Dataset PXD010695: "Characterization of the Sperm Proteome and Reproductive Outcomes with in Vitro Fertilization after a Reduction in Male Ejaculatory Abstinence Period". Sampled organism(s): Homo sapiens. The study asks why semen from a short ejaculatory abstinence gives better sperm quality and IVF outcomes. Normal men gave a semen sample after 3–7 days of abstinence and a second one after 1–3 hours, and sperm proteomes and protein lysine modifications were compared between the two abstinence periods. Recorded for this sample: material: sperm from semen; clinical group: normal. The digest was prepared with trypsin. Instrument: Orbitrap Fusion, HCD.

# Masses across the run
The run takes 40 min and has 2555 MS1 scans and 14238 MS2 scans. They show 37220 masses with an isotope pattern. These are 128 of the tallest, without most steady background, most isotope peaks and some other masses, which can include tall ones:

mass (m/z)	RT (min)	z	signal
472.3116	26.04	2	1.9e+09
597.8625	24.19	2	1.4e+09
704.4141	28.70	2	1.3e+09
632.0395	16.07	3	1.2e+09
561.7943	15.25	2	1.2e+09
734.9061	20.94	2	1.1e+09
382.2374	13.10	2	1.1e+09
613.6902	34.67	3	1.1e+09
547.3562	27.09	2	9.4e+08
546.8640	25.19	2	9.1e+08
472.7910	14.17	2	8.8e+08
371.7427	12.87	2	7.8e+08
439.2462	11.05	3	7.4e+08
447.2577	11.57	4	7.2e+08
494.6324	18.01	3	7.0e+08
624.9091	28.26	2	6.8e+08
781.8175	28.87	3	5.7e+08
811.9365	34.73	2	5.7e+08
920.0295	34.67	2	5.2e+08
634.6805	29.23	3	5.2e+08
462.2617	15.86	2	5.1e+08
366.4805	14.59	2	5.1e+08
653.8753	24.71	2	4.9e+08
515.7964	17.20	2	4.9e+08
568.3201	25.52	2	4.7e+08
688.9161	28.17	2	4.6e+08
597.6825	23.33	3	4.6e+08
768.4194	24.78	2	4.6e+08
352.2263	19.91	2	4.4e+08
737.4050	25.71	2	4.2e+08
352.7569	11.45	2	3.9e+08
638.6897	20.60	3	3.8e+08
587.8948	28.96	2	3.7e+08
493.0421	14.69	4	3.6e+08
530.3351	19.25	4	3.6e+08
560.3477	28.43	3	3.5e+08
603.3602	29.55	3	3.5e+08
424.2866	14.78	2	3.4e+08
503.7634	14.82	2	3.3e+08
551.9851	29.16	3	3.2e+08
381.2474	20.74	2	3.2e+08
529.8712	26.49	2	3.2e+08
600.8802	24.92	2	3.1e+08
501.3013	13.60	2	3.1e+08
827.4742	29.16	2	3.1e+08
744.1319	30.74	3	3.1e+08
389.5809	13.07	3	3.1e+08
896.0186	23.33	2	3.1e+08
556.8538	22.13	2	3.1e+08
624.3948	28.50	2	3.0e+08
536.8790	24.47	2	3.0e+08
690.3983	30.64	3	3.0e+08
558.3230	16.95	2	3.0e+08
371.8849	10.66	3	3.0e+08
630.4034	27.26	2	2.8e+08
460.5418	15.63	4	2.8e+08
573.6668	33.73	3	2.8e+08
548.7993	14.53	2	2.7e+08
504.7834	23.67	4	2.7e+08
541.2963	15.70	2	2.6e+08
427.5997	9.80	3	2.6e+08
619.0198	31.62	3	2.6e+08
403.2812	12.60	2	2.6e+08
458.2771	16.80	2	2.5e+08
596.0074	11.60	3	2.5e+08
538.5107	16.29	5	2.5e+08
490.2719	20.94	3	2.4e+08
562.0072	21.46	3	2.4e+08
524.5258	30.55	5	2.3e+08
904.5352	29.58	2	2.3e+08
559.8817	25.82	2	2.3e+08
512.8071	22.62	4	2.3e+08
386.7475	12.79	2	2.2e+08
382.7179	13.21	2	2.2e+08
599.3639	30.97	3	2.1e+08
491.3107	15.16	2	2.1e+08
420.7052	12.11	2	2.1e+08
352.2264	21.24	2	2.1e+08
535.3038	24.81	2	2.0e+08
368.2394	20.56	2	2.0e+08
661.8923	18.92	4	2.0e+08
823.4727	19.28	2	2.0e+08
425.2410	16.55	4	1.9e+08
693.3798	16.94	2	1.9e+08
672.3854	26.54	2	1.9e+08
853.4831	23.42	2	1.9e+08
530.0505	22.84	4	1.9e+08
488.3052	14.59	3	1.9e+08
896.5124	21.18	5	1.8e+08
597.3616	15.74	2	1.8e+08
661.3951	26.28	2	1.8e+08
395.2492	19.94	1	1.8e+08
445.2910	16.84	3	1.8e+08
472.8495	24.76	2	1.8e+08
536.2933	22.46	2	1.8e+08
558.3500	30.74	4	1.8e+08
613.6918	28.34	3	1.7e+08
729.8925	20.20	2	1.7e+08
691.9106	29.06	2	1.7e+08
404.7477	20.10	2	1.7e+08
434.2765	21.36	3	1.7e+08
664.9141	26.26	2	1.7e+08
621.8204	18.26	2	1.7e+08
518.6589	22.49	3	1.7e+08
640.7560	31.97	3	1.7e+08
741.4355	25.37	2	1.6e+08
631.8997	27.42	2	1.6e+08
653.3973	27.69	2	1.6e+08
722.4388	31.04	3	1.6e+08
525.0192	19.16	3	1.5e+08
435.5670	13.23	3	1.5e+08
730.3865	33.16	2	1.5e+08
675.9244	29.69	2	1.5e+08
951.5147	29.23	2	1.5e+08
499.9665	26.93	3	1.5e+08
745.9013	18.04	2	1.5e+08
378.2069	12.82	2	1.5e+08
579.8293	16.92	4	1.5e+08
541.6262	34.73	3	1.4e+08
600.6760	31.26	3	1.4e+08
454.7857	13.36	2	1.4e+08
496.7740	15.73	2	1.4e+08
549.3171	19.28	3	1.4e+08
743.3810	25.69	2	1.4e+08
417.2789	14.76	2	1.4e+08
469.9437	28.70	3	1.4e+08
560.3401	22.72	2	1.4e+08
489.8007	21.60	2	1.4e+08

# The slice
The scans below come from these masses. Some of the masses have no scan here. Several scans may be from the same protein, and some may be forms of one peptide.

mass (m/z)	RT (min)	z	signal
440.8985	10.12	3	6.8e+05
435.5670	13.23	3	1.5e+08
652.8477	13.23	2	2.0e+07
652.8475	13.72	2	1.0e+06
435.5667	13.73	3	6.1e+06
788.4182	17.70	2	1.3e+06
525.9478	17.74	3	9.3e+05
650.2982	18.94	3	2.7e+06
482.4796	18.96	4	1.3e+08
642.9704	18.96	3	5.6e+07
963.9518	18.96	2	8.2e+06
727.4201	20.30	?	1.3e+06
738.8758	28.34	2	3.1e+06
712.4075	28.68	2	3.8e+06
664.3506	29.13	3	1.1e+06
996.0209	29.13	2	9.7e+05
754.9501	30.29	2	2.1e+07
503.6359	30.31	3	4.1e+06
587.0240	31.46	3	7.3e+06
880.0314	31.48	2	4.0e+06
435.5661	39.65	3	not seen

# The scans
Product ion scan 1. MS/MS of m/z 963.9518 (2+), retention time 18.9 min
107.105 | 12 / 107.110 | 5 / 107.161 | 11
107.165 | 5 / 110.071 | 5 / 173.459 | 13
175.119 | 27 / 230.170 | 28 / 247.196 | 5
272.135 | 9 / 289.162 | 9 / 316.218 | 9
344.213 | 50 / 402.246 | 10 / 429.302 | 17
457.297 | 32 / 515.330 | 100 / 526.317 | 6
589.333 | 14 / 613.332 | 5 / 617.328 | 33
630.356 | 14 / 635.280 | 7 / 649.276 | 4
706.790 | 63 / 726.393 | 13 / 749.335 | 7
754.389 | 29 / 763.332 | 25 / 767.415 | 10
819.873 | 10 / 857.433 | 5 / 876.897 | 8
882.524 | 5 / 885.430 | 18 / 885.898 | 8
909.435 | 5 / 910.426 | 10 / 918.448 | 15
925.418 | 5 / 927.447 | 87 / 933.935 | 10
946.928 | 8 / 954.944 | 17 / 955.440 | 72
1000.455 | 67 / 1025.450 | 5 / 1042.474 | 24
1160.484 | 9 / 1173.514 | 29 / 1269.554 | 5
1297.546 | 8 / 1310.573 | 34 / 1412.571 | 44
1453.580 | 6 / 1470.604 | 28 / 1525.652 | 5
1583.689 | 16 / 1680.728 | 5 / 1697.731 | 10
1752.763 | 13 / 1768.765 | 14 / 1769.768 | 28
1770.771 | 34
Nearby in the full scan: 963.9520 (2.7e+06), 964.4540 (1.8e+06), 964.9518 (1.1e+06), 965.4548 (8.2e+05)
Top candidate: (+229.16)-NLC(+57.02)HMDC(+57.02)HDLLNR - 0.99
From: Sperm acrosome-associated protein 5 (SPACA5, Q96QH8)
Assigned peaks:
175.119 → y1
289.162 → y2
402.246 → y3
515.330 → y4
630.356 → y5
767.415 → y6
927.447 → y7
1042.474 → y8
1173.514 → y9
1310.573 → y10
1470.604 → y11
1583.689 → y12
344.213 → b1
457.297 → b2
617.328 → b3
754.389 → b4
885.430 → b5
1000.455 → b6
1160.484 → b7
1297.546 → b8
649.276 → b8++
1412.571 → b9
706.790 → b9++
1525.652 → b10
763.332 → b10++
819.873 → b11++
876.897 → b12++
272.135 → y2-NH3
613.332 → y5-NH3
909.435 → y7-H2O
910.426 → y7-NH3
1025.450 → y8-NH3
1453.580 → y11-NH3
316.218 → a1
429.302 → a2
589.333 → a3
726.393 → a4
857.433 → a5
1269.554 → a8
954.944 → prec-H2O++
955.440 → prec-NH3++
110.071 → imm(H)
230.170 → cleaved tag

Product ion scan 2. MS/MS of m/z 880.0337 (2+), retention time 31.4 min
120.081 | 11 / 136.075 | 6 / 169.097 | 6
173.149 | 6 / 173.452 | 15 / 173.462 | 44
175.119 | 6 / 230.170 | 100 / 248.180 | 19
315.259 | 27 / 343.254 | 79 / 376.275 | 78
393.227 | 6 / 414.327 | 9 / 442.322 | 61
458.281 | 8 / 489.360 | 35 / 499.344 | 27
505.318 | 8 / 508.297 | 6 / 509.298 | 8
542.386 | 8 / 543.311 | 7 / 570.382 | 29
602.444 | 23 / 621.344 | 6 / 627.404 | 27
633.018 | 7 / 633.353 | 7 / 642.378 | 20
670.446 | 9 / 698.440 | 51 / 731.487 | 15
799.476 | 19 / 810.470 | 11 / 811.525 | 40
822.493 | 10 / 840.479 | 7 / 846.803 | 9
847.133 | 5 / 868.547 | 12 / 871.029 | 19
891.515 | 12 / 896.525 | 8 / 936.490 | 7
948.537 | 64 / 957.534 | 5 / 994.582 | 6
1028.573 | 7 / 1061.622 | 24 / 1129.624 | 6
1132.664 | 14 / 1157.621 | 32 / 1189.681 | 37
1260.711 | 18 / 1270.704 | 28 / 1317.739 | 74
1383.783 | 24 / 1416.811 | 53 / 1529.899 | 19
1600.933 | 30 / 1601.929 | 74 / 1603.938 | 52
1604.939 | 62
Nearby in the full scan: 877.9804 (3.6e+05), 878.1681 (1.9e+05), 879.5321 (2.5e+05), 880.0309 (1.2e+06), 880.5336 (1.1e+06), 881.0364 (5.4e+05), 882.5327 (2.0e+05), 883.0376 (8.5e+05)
Top candidate: (+229.16)-LVGAGAIGC(+57.02)ELLK(+229.16) - 0.99
From: Ubiquitin-like modifier-activating enzyme 1 (UBA1, P22314) (or a close relative)
Assigned peaks:
376.275 → y1
489.360 → y2
602.444 → y3
731.487 → y4
891.515 → y5
948.537 → y6
1061.622 → y7
1132.664 → y8
1189.681 → y9
1260.711 → y10
1317.739 → y11
1416.811 → y12
343.254 → b1
442.322 → b2
499.344 → b3
570.382 → b4
627.404 → b5
698.440 → b6
811.525 → b7
868.547 → b8
1028.573 → b9
1157.621 → b10
1270.704 → b11
1383.783 → b12
315.259 → a1
414.327 → a2
542.386 → a4
670.446 → a6
1129.624 → a10
871.029 → prec-H2O++
230.170 → cleaved tag

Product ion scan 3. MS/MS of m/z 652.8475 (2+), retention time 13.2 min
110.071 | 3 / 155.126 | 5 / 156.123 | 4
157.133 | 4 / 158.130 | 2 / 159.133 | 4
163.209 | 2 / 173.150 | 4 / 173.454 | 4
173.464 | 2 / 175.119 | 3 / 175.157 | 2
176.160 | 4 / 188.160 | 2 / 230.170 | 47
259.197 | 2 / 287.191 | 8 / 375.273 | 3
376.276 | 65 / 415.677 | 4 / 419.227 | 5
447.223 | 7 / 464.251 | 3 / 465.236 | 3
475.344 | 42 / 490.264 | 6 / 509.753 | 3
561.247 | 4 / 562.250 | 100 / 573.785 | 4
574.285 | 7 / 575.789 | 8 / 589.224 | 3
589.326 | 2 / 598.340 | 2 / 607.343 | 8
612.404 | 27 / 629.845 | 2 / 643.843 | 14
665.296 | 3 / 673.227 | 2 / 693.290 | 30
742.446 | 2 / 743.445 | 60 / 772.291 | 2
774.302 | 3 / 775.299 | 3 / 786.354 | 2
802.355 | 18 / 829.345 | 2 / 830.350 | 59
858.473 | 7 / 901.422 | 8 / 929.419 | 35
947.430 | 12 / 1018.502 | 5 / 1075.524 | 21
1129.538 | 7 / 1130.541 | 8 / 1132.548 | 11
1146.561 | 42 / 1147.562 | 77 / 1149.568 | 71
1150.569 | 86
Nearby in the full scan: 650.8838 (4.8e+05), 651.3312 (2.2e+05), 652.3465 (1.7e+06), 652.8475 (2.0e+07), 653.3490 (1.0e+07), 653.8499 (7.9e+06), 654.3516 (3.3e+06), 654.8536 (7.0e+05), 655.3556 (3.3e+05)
Top candidate: (+229.16)-GC(+57.02)DMHVK(+229.16) - 0.99
From: Sperm acrosome-associated protein 5 (SPACA5, Q96QH8)
Assigned peaks:
376.276 → y1
475.344 → y2
612.404 → y3
743.445 → y4
858.473 → y5
1018.502 → y6
509.753 → y6++
287.191 → b1
447.223 → b2
562.250 → b3
693.290 → b4
830.350 → b5
415.677 → b5++
929.419 → b6
259.197 → a1
419.227 → a2
665.296 → a4
802.355 → a5
901.422 → a6
643.843 → prec-H2O++
110.071 → imm(H)
230.170 → cleaved tag

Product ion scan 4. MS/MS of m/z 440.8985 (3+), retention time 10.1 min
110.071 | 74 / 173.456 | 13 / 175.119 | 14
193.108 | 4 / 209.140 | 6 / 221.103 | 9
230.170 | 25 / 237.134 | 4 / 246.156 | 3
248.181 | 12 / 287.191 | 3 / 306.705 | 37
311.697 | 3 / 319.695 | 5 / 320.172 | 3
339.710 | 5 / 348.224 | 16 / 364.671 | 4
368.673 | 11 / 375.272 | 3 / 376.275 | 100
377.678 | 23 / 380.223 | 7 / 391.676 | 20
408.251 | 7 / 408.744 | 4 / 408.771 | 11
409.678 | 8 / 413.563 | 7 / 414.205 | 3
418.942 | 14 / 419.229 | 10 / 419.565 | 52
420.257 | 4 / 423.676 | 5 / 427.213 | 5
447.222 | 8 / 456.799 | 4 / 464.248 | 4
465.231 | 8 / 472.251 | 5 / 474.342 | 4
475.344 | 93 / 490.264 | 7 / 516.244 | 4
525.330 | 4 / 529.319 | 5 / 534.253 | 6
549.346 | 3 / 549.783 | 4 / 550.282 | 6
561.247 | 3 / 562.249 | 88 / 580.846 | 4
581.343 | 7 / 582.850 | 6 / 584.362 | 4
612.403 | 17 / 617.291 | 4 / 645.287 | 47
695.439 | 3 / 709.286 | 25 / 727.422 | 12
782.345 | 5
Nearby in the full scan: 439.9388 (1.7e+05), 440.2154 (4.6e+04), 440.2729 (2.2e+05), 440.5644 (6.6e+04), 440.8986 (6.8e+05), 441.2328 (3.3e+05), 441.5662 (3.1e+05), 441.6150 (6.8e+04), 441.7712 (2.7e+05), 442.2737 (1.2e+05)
Relative to scan 3, the neutral mass is about 15.99 Da heavier. The peaks in common include that scan's b1, b2, b3, y1, y2 and y3. Moved by the same mass, divided by the ion's charge: scan 3's b4 to 709.286, b5++ to 423.676.
Top candidate: (+229.16)-GC(+57.02)DM(+15.99)HVK(+229.16) - 0.99
From: Sperm acrosome-associated protein 5 (SPACA5, Q96QH8)
Assigned peaks:
376.275 → y1
475.344 → y2
612.403 → y3
306.705 → y3++
380.223 → y4++
287.191 → b1
447.222 → b2
562.249 → b3
709.286 → b4
423.676 → b5++
695.439 → y4-CH4SO
348.224 → y4-CH4SO++
645.287 → b4-CH4SO
782.345 → b5-CH4SO
419.229 → a2
534.253 → a3
419.565 → prec-CH4SO+++
209.140 → int(HV-CO)
237.134 → int(HV)
110.071 → imm(H)
230.170 → cleaved tag

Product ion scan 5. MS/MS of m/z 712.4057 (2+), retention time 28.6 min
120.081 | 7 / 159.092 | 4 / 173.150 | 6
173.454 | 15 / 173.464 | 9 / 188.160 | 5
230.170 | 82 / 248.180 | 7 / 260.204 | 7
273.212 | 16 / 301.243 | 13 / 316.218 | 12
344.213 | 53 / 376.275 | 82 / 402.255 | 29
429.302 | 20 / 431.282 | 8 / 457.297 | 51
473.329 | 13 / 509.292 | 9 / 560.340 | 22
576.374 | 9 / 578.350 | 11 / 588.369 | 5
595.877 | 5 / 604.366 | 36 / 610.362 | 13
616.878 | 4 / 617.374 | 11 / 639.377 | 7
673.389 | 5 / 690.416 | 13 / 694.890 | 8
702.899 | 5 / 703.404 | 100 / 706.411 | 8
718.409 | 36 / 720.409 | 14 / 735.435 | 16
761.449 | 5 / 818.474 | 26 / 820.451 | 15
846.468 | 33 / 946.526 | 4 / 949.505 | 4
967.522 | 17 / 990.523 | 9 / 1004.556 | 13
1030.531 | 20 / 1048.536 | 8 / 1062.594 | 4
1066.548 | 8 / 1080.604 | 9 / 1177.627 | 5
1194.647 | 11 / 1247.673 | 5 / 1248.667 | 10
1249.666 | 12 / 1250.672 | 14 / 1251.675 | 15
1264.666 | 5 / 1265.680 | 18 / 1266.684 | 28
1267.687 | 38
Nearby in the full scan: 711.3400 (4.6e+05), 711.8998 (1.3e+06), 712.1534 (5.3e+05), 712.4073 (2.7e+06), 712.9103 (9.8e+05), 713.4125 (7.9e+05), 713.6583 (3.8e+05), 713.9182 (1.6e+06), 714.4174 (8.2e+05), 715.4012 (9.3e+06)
Top candidate: (+229.16)-NLFNLDRFR - 0.95
From: SWI/SNF-related matrix-associated actin-dependent regulator of chromatin subfamily A containing DEAD/H box 1 (SMARCAD1, Q9H4L7)
Assigned peaks:
706.411 → y5
820.451 → y6
967.522 → y7
1080.604 → y8
344.213 → b1
457.297 → b2
604.366 → b3
718.409 → b4
946.526 → b6
1249.666 → b8
949.505 → y7-H2O
1062.594 → y8-H2O
316.218 → a1
429.302 → a2
576.374 → a3
690.416 → a4
703.404 → prec-H2O++
120.081 → imm(F)
230.170 → cleaved tag
1250.672 → b8 isotope
1251.675 → b8 2nd isotope

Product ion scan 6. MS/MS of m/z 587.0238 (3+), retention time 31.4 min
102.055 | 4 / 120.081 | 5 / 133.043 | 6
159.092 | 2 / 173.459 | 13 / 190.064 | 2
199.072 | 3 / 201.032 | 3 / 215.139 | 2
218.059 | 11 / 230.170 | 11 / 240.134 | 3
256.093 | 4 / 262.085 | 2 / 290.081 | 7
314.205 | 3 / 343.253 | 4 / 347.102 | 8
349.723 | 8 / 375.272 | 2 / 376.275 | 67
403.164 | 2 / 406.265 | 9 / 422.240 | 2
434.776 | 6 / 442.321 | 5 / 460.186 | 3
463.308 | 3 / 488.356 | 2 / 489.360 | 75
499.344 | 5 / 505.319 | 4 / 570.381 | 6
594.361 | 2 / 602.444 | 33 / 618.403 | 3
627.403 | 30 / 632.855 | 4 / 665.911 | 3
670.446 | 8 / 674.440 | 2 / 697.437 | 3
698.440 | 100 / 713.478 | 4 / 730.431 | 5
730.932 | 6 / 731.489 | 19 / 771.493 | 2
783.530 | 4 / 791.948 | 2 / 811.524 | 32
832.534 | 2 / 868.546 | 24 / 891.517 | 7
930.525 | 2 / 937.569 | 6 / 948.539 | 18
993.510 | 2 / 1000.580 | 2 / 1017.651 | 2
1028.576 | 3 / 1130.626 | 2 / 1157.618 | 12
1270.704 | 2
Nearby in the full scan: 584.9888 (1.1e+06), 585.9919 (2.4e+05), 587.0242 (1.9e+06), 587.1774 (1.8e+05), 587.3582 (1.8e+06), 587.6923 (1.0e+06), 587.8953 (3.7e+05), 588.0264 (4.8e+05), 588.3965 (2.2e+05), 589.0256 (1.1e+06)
The same neutral mass as scan 2, in a different charge state and at about the same time. Recurring here: scan 2's b10, b11, y1, y2, y3, y4, y5 and y6.
Top candidate: (+229.16)-LVGAGAIGC(+57.02)ELLK(+229.16) - 0.99
From: Ubiquitin-like modifier-activating enzyme 1 (UBA1, P22314) (or a close relative)
Assigned peaks:
376.275 → y1
489.360 → y2
602.444 → y3
731.489 → y4
891.517 → y5
948.539 → y6
343.253 → b1
442.321 → b2
499.344 → b3
570.381 → b4
627.403 → b5
698.440 → b6
811.524 → b7
868.546 → b8
1028.576 → b9
1157.618 → b10
1270.704 → b11
713.478 → y4-H2O
930.525 → y6-H2O
670.446 → a6
783.530 → a7
1000.580 → a9
190.064 → int(GC(+57.02)-CO)
218.059 → int(GC(+57.02))
262.085 → int(C(+57.02)E-CO)
290.081 → int(C(+57.02)E)
347.102 → int(GC(+57.02)E)
403.164 → int(C(+57.02)EL)
460.186 → int(IGC(+57.02)E)
102.055 → imm(E)
133.043 → imm(C(cam))
230.170 → cleaved tag

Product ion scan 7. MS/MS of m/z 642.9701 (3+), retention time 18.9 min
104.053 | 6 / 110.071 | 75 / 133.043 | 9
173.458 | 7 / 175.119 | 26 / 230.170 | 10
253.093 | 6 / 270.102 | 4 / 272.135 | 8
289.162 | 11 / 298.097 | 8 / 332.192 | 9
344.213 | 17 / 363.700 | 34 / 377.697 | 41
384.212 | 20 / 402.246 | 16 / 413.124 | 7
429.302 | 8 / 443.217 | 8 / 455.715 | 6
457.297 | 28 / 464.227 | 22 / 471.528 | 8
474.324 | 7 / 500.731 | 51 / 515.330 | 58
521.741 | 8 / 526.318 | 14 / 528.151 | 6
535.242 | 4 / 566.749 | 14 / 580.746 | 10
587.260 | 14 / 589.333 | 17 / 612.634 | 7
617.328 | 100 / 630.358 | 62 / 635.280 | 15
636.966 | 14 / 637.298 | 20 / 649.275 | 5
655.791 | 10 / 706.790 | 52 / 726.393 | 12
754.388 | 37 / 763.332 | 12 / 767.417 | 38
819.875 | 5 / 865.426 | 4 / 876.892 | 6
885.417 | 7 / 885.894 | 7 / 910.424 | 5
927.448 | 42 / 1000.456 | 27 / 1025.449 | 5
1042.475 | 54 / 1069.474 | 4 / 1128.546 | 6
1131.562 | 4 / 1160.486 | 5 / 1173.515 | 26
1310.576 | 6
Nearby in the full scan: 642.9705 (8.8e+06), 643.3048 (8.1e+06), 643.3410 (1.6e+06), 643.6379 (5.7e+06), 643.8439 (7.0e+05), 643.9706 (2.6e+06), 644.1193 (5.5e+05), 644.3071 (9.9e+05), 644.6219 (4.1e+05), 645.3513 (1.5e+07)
Same neutral mass as scan 1, in a different charge state and at about the same time. The peaks in common include scan 1's y3, y4, y5, y6, y7, y8, y9 and y10.
Top candidate: (+229.16)-NLC(+57.02)HMDC(+57.02)HDLLNR - 0.99
From: Sperm acrosome-associated protein 5 (SPACA5, Q96QH8)
Assigned peaks:
175.119 → y1
289.162 → y2
402.246 → y3
515.330 → y4
630.358 → y5
767.417 → y6
384.212 → y6++
927.448 → y7
464.227 → y7++
1042.475 → y8
521.741 → y8++
1173.515 → y9
587.260 → y9++
1310.576 → y10
655.791 → y10++
344.213 → b1
457.297 → b2
617.328 → b3
754.388 → b4
377.697 → b4++
443.217 → b5++
1000.456 → b6
500.731 → b6++
1160.486 → b7
580.746 → b7++
649.275 → b8++
706.790 → b9++
763.332 → b10++
819.875 → b11++
876.892 → b12++
272.135 → y2-NH3
910.424 → y7-NH3
455.715 → y7-NH3++
1025.449 → y8-NH3
429.302 → a2
589.333 → a3
726.393 → a4
636.966 → prec-H2O+++
637.298 → prec-NH3+++
253.093 → int(HD)
270.102 → int(C(+57.02)H-CO)
298.097 → int(C(+57.02)H)
413.124 → int(DC(+57.02)H)
528.151 → int(DC(+57.02)HD)
104.053 → imm(M)
110.071 → imm(H)
133.043 → imm(C(cam))
230.170 → cleaved tag

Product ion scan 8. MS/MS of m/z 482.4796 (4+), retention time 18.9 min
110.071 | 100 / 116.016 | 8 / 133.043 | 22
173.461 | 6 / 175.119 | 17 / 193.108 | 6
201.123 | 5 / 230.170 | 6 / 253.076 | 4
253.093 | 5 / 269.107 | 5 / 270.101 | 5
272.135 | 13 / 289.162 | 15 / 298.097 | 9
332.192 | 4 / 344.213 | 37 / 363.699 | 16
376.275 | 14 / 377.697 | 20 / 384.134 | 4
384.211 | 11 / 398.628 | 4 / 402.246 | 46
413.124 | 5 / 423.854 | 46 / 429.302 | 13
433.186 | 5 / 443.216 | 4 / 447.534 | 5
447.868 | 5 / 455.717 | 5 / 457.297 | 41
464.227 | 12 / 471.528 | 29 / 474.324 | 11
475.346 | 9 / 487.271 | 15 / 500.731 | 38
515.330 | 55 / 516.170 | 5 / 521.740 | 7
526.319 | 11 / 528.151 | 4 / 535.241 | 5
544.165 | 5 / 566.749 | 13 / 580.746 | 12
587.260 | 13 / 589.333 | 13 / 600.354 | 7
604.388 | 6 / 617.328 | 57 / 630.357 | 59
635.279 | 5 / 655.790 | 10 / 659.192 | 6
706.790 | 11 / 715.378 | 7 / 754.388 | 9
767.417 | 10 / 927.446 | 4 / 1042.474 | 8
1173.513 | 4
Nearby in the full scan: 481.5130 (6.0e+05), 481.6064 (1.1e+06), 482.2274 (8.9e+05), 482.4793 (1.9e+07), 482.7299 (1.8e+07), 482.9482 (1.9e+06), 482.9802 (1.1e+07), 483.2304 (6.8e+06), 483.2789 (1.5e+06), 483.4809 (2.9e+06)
Same neutral mass as scan 1, at another charge and at about the same time. The peaks in common include scan 1's y2, y3, y4, y5, y6, y7, y8 and y9.
Top candidate: (+229.16)-NLC(+57.02)HMDC(+57.02)HDLLNR - 0.99
From: Sperm acrosome-associated protein 5 (SPACA5, Q96QH8)
Assigned peaks:
175.119 → y1
289.162 → y2
402.246 → y3
515.330 → y4
630.357 → y5
767.417 → y6
384.211 → y6++
927.446 → y7
464.227 → y7++
1042.474 → y8
521.740 → y8++
1173.513 → y9
587.260 → y9++
655.790 → y10++
344.213 → b1
457.297 → b2
617.328 → b3
754.388 → b4
377.697 → b4++
443.216 → b5++
500.731 → b6++
580.746 → b7++
433.186 → b8+++
706.790 → b9++
471.528 → b9+++
272.135 → y2-NH3
455.717 → y7-NH3++
429.302 → a2
589.333 → a3
253.093 → int(HD)
269.107 → int(HM)
270.101 → int(C(+57.02)H-CO)
298.097 → int(C(+57.02)H)
384.134 → int(HMD)
413.124 → int(DC(+57.02)H)
528.151 → int(DC(+57.02)HD)
544.165 → int(C(+57.02)HMD)
110.071 → imm(H)
133.043 → imm(C(cam))
230.170 → cleaved tag

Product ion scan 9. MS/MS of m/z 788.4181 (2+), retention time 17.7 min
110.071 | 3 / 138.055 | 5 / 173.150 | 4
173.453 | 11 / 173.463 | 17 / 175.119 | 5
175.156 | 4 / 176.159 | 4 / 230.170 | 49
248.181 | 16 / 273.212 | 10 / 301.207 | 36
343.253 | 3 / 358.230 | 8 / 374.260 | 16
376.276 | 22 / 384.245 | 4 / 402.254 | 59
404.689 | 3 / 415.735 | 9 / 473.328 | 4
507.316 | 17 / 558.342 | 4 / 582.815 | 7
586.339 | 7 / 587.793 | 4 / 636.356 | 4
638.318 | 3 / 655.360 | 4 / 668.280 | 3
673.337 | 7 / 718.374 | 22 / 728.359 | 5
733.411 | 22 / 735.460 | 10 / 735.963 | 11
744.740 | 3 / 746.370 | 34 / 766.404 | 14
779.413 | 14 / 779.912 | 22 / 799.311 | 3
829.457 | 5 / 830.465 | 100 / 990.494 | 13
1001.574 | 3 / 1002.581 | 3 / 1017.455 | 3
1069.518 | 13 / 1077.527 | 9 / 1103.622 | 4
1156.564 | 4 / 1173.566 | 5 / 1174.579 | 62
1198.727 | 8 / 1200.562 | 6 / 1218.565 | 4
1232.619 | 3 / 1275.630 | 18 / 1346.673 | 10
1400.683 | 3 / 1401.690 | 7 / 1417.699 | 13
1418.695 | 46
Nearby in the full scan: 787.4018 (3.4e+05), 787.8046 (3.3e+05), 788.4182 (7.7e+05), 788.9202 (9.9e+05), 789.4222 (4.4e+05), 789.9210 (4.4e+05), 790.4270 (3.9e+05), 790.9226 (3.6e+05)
Top candidate: (+229.16)-ATPSC(+57.02)PPEMK(+229.16) - 0.99
From: Transmembrane protein 214 (TMEM214, Q6NUQ4)
Assigned peaks:
376.276 → y1
507.316 → y2
636.356 → y3
733.411 → y4
830.465 → y5
415.735 → y5++
990.494 → y6
1077.527 → y7
1174.579 → y8
587.793 → y8++
1275.630 → y9
638.318 → y9++
301.207 → b1
402.254 → b2
586.339 → b4
746.370 → b5
1069.518 → b8
1200.562 → b9
1156.564 → y8-H2O
384.245 → b2-H2O
728.359 → b5-H2O
273.212 → a1
374.260 → a2
558.342 → a4
718.374 → a5
779.413 → prec-H2O++
230.170 → cleaved tag
779.912 → prec-H2O++ isotope

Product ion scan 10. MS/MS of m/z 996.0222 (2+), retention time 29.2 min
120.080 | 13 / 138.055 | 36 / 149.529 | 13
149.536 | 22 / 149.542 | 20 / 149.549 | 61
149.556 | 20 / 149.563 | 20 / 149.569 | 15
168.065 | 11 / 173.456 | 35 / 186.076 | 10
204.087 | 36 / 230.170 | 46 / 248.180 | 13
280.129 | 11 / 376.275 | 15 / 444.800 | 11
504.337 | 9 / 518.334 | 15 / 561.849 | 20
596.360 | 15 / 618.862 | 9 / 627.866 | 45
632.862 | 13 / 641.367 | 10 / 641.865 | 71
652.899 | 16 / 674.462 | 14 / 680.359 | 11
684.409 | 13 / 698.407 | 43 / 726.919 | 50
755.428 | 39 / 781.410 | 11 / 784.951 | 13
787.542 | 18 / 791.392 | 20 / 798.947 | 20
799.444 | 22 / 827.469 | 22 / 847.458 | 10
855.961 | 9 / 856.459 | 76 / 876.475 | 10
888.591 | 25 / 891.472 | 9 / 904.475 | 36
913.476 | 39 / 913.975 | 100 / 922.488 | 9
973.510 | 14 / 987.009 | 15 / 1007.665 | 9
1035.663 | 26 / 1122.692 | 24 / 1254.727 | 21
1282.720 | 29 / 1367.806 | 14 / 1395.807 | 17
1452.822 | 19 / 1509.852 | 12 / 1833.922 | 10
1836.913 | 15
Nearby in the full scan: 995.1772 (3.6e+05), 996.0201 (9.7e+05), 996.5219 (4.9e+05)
Top candidate: (+229.16)-SK(+229.16)LTFSC(+57.02)LGGSDNF - 0.99
From: Prostaglandin E synthase 3 (PTGES3, Q15185)
Assigned peaks:
280.129 → y2
674.462 → b2
787.542 → b3
888.591 → b4
1035.663 → b5
1122.692 → b6
1282.720 → b7
641.865 → b7++
1395.807 → b8
698.407 → b8++
1452.822 → b9
726.919 → b9++
1509.852 → b10
755.428 → b10++
798.947 → b11++
856.459 → b12++
913.476 → b13++
632.862 → b7-H2O++
847.458 → b12-H2O++
904.475 → b13-H2O++
1007.665 → a5
1254.727 → a7
1367.806 → a8
987.009 → prec-H2O++
120.080 → imm(F)
230.170 → cleaved tag
799.444 → b11++ isotope

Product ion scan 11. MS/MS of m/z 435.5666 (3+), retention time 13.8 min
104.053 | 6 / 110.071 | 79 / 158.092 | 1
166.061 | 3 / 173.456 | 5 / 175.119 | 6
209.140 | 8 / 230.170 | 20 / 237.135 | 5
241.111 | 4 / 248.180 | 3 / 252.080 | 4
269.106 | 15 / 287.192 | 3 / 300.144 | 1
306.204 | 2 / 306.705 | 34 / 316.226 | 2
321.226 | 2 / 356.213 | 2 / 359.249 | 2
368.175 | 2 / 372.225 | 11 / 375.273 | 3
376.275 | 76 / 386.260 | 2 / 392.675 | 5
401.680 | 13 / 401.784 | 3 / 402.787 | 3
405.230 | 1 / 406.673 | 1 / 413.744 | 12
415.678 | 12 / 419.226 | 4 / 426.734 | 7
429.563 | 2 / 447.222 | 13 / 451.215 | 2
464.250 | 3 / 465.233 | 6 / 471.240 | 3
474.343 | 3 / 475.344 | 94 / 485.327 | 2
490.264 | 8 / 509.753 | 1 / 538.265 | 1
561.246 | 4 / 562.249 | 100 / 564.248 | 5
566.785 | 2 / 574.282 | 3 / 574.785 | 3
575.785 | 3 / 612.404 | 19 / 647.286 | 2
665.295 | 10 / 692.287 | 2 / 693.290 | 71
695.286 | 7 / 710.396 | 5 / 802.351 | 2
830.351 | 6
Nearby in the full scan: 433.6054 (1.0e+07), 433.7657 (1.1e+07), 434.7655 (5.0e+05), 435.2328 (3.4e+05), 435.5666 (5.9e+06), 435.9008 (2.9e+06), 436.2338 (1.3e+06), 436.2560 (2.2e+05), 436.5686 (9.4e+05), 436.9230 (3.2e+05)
Same neutral mass as scan 3, in a different charge state. Shared peaks include scan 3's b3, b4, b5, b5++, y1, y2, y3 and y6++.
Top candidate: (+229.16)-GC(+57.02)DMHVK(+229.16) - 0.99
From: Sperm acrosome-associated protein 5 (SPACA5, Q96QH8)
Assigned peaks:
376.275 → y1
475.344 → y2
612.404 → y3
306.705 → y3++
372.225 → y4++
509.753 → y6++
287.192 → b1
447.222 → b2
562.249 → b3
693.290 → b4
830.351 → b5
415.678 → b5++
359.249 → y1-NH3
406.673 → b5-H2O++
419.226 → a2
665.295 → a4
802.351 → a5
429.563 → prec-H2O+++
209.140 → int(HV-CO)
237.135 → int(HV)
241.111 → int(MH-CO)
269.106 → int(MH)
368.175 → int(MHV)
104.053 → imm(M)
110.071 → imm(H)
230.170 → cleaved tag

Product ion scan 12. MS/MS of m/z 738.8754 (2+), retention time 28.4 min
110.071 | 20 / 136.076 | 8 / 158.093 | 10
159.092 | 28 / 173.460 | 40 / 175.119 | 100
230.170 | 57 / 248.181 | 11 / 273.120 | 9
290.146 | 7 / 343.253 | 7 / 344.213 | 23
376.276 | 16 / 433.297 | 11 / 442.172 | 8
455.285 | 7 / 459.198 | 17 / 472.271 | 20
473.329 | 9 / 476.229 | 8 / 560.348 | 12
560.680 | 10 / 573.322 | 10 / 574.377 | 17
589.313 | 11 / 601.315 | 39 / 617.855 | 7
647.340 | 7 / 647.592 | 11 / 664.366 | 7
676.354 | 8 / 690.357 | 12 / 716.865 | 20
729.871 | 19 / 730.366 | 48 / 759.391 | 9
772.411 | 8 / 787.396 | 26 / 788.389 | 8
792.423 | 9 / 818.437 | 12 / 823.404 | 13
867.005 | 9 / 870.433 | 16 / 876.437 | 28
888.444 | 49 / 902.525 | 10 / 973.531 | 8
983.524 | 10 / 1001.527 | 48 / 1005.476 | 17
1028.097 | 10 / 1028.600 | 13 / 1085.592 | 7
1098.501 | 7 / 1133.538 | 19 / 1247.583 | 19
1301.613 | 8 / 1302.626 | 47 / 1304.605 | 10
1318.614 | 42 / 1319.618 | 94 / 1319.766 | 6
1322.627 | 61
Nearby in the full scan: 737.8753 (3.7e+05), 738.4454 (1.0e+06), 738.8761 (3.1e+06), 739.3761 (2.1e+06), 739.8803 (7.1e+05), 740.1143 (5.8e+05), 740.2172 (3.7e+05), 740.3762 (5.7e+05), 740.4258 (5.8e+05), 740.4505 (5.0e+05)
Top candidate: (+229.16)-NQEWTLWDR - 0.99
From: Ubiquitin-like modifier-activating enzyme 1 (UBA1, P22314)
Assigned peaks:
175.119 → y1
290.146 → y2
476.229 → y3
589.313 → y4
690.357 → y5
876.437 → y6
1005.476 → y7
1133.538 → y8
344.213 → b1
472.271 → b2
601.315 → b3
787.396 → b4
888.444 → b5
1001.527 → b6
1302.626 → b8
158.093 → y1-NH3
273.120 → y2-NH3
459.198 → y3-NH3
870.433 → b5-H2O
983.524 → b6-H2O
573.322 → a3
973.531 → a6
729.871 → prec-H2O++
730.366 → prec-NH3++
159.092 → imm(W)
230.170 → cleaved tag

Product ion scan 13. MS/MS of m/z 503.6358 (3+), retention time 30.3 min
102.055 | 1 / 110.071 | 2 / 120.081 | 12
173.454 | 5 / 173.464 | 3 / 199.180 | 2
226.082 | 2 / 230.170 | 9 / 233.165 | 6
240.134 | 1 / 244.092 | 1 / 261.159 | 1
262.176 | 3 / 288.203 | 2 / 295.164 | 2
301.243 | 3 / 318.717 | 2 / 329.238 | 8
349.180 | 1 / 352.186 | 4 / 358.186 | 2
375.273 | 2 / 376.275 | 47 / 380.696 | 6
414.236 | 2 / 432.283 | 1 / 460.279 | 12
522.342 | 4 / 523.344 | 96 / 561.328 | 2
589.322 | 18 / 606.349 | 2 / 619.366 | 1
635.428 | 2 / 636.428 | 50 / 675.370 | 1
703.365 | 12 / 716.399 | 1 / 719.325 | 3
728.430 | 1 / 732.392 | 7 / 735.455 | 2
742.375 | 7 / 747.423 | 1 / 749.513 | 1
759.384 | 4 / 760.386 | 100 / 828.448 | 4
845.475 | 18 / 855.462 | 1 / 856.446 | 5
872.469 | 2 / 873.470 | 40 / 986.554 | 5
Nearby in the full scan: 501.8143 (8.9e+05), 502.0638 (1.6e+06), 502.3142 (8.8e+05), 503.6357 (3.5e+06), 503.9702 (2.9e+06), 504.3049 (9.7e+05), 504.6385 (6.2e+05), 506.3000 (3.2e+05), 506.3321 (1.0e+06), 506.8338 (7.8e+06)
Top candidate: (+229.16)-VMENGLLFK(+229.16) - 0.99
From: Glycerol-3-phosphate dehydrogenase 1-like protein (GPD1L, Q8N335)
Assigned peaks:
376.275 → y1
523.344 → y2
262.176 → y2++
636.428 → y3
318.717 → y3++
749.513 → y4
329.238 → b1
460.279 → b2
589.322 → b3
703.365 → b4
760.386 → b5
873.470 → b6
986.554 → b7
742.375 → b5-H2O
855.462 → b6-H2O
856.446 → b6-NH3
301.243 → a1
432.283 → a2
561.328 → a3
675.370 → a4
732.392 → a5
845.475 → a6
226.082 → int(EN-H2O)
233.165 → int(LF-CO)
244.092 → int(EN)
261.159 → int(LF)
102.055 → imm(E)
120.081 → imm(F)
230.170 → cleaved tag

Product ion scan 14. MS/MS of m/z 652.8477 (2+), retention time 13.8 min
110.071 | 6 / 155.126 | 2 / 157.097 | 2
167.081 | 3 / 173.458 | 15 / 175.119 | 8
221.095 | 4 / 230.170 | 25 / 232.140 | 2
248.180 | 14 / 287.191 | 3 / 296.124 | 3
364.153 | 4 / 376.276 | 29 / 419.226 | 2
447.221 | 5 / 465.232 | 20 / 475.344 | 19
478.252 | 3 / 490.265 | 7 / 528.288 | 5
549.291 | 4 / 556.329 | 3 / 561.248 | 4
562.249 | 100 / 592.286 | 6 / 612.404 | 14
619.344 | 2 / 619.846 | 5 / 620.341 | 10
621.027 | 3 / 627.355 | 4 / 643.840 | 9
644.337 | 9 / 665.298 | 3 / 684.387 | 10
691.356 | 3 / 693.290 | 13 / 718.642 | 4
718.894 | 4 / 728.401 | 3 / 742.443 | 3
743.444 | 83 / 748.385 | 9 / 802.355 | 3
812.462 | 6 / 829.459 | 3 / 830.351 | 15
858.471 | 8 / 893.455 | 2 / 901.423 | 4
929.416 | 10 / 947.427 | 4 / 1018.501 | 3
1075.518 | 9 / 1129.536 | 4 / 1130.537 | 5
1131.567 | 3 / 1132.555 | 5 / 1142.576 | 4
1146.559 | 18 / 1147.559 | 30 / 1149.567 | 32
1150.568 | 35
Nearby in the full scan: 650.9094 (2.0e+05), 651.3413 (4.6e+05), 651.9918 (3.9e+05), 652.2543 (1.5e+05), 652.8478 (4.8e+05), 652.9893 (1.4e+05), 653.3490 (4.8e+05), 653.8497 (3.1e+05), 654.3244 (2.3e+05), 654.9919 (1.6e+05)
The same precursor as scan 3. The peaks in common include scan 3's b5, b6, y1, y2, y3, y4, y5 and y6.
Top candidate: (+229.16)-GC(+57.02)DMHVK(+229.16) - 0.99
From: Sperm acrosome-associated protein 5 (SPACA5, Q96QH8)
Assigned peaks:
376.276 → y1
475.344 → y2
612.404 → y3
743.444 → y4
858.471 → y5
1018.501 → y6
287.191 → b1
447.221 → b2
562.249 → b3
693.290 → b4
830.351 → b5
929.416 → b6
419.226 → a2
665.298 → a4
802.355 → a5
901.423 → a6
643.840 → prec-H2O++
644.337 → prec-NH3++
110.071 → imm(H)
230.170 → cleaved tag

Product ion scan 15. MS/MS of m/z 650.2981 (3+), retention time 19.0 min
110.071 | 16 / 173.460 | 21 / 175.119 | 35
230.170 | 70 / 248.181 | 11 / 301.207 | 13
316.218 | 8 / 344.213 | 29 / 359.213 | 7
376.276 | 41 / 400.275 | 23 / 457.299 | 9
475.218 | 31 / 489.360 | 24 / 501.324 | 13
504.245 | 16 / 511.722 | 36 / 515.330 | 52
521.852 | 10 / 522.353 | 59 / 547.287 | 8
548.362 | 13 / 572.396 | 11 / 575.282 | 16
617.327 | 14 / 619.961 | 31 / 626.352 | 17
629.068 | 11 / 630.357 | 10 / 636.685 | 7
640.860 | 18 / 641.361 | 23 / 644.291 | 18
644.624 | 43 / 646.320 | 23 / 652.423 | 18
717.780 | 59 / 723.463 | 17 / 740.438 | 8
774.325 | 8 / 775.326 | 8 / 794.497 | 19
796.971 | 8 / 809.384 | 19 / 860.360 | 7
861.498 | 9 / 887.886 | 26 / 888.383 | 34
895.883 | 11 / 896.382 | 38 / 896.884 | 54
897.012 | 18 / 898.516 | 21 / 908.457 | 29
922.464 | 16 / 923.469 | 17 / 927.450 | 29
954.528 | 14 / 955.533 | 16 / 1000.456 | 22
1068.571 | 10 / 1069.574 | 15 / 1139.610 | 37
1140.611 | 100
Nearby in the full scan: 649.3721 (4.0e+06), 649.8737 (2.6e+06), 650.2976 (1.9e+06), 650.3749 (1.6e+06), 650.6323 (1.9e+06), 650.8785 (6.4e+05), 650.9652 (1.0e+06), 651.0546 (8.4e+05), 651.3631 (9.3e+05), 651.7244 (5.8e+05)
Against scan 8, this peptide measures about 21.98 Da heavier. Recurring here: that scan's b1, b2, b3, y1, y4, y5 and y7. Moved by the same mass, divided by the ion's charge: scan 8's b6++ to 511.722, b9++ to 717.780.
Top candidate: (+229.16)-NLC(+57.02)HMDC(+57.02)HDLLNR with a sodium ion in place of a proton (+21.982 Da); the site is not settled - 0.90
From: Sperm acrosome-associated protein 5 (SPACA5, Q96QH8)
Assigned peaks:
175.119 → y1
515.330 → y4
630.357 → y5
927.450 → y7
344.213 → b1
457.299 → b2
617.327 → b3
511.722 → b6++
717.780 → b9++
774.325 → b10++
887.886 → b12++
316.218 → a1
644.291 → prec-H2O+++
644.624 → prec-NH3+++
110.071 → imm(H)
230.170 → cleaved tag
888.383 → b12++ isotope

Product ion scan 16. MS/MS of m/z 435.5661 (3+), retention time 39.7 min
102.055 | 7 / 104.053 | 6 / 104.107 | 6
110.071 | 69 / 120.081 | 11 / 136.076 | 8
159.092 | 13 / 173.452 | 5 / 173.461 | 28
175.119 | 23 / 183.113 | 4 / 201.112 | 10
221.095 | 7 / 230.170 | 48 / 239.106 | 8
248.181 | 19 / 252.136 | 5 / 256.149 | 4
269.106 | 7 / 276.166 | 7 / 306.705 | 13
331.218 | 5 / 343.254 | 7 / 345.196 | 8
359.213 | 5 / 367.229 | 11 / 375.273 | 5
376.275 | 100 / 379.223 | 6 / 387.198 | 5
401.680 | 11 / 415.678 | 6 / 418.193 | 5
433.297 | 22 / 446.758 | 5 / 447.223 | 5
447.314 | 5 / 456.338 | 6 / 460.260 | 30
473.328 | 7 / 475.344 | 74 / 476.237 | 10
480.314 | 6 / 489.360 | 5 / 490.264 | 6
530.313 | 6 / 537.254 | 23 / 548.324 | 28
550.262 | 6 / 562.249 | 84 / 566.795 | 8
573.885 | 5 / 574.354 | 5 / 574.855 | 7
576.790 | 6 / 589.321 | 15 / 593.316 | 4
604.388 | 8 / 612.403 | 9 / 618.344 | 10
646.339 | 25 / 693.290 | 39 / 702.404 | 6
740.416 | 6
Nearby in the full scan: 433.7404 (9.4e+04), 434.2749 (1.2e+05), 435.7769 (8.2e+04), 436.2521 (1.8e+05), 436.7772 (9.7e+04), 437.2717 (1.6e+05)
Same precursor as scan 11, but 26 min later. The peaks in common include scan 11's b2, b3, b4, b5++, y1, y2, y3 and y3++.
Top candidate: (+229.16)-GC(+57.02)DMHVK(+229.16) - 0.95
From: Sperm acrosome-associated protein 5 (SPACA5, Q96QH8)
Assigned peaks:
376.275 → y1
475.344 → y2
612.403 → y3
306.705 → y3++
447.223 → b2
562.249 → b3
693.290 → b4
415.678 → b5++
269.106 → int(MH)
104.053 → imm(M)
110.071 → imm(H)
230.170 → cleaved tag

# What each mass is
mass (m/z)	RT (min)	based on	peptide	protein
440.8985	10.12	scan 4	(+229.16)-GC(+57.02)DM(+15.99)HVK(+229.16)	SPACA5
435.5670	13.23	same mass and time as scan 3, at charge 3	(+229.16)-GC(+57.02)DMHVK(+229.16)	SPACA5
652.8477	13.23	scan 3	(+229.16)-GC(+57.02)DMHVK(+229.16)	SPACA5
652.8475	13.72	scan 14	(+229.16)-GC(+57.02)DMHVK(+229.16)	SPACA5
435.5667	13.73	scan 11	(+229.16)-GC(+57.02)DMHVK(+229.16)	SPACA5
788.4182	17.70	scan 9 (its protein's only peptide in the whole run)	(+229.16)-ATPSC(+57.02)PPEMK(+229.16)	TMEM214 (rests on one peptide)
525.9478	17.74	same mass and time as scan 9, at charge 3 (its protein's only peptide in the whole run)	(+229.16)-ATPSC(+57.02)PPEMK(+229.16)	TMEM214 (rests on one peptide)
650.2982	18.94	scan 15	(+229.16)-NLC(+57.02)HMDC(+57.02)HDLLNR, carrying a sodium ion in place of a proton (+21.982 Da) at an undetermined site	SPACA5
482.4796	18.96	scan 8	(+229.16)-NLC(+57.02)HMDC(+57.02)HDLLNR	SPACA5
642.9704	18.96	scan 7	(+229.16)-NLC(+57.02)HMDC(+57.02)HDLLNR	SPACA5
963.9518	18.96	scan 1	(+229.16)-NLC(+57.02)HMDC(+57.02)HDLLNR	SPACA5
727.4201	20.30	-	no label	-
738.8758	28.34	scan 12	(+229.16)-NQEWTLWDR	UBA1
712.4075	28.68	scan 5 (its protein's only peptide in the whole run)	(+229.16)-NLFNLDRFR	SMARCAD1 (rests on one peptide)
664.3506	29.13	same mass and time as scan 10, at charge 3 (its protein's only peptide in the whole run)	(+229.16)-SK(+229.16)LTFSC(+57.02)LGGSDNF	PTGES3 (rests on one peptide)
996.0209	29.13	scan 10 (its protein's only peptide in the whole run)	(+229.16)-SK(+229.16)LTFSC(+57.02)LGGSDNF	PTGES3 (rests on one peptide)
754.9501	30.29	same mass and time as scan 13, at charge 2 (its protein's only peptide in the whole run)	(+229.16)-VMENGLLFK(+229.16)	GPD1L (rests on one peptide)
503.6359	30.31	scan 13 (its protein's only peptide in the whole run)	(+229.16)-VMENGLLFK(+229.16)	GPD1L (rests on one peptide)
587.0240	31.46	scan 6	(+229.16)-LVGAGAIGC(+57.02)ELLK(+229.16)	UBA1 (or a close relative)
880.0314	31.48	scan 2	(+229.16)-LVGAGAIGC(+57.02)ELLK(+229.16)	UBA1 (or a close relative)
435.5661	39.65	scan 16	(+229.16)-GC(+57.02)DMHVK(+229.16)	SPACA5

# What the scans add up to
- Scans 1, 3, 4, 7, 8, 11, 14, 15 and 16: 2 peptides of Sperm acrosome-associated protein 5 (SPACA5, Q96QH8). These scans cover residues 94-106 and 146-152 of its 159 residues.
- Scans 2, 6 and 12: 2 peptides of Ubiquitin-like modifier-activating enzyme 1 (UBA1, P22314). These scans cover residues 473-485 and 949-957 of its 1058 residues. 1 of the peptides could also come from a close relative.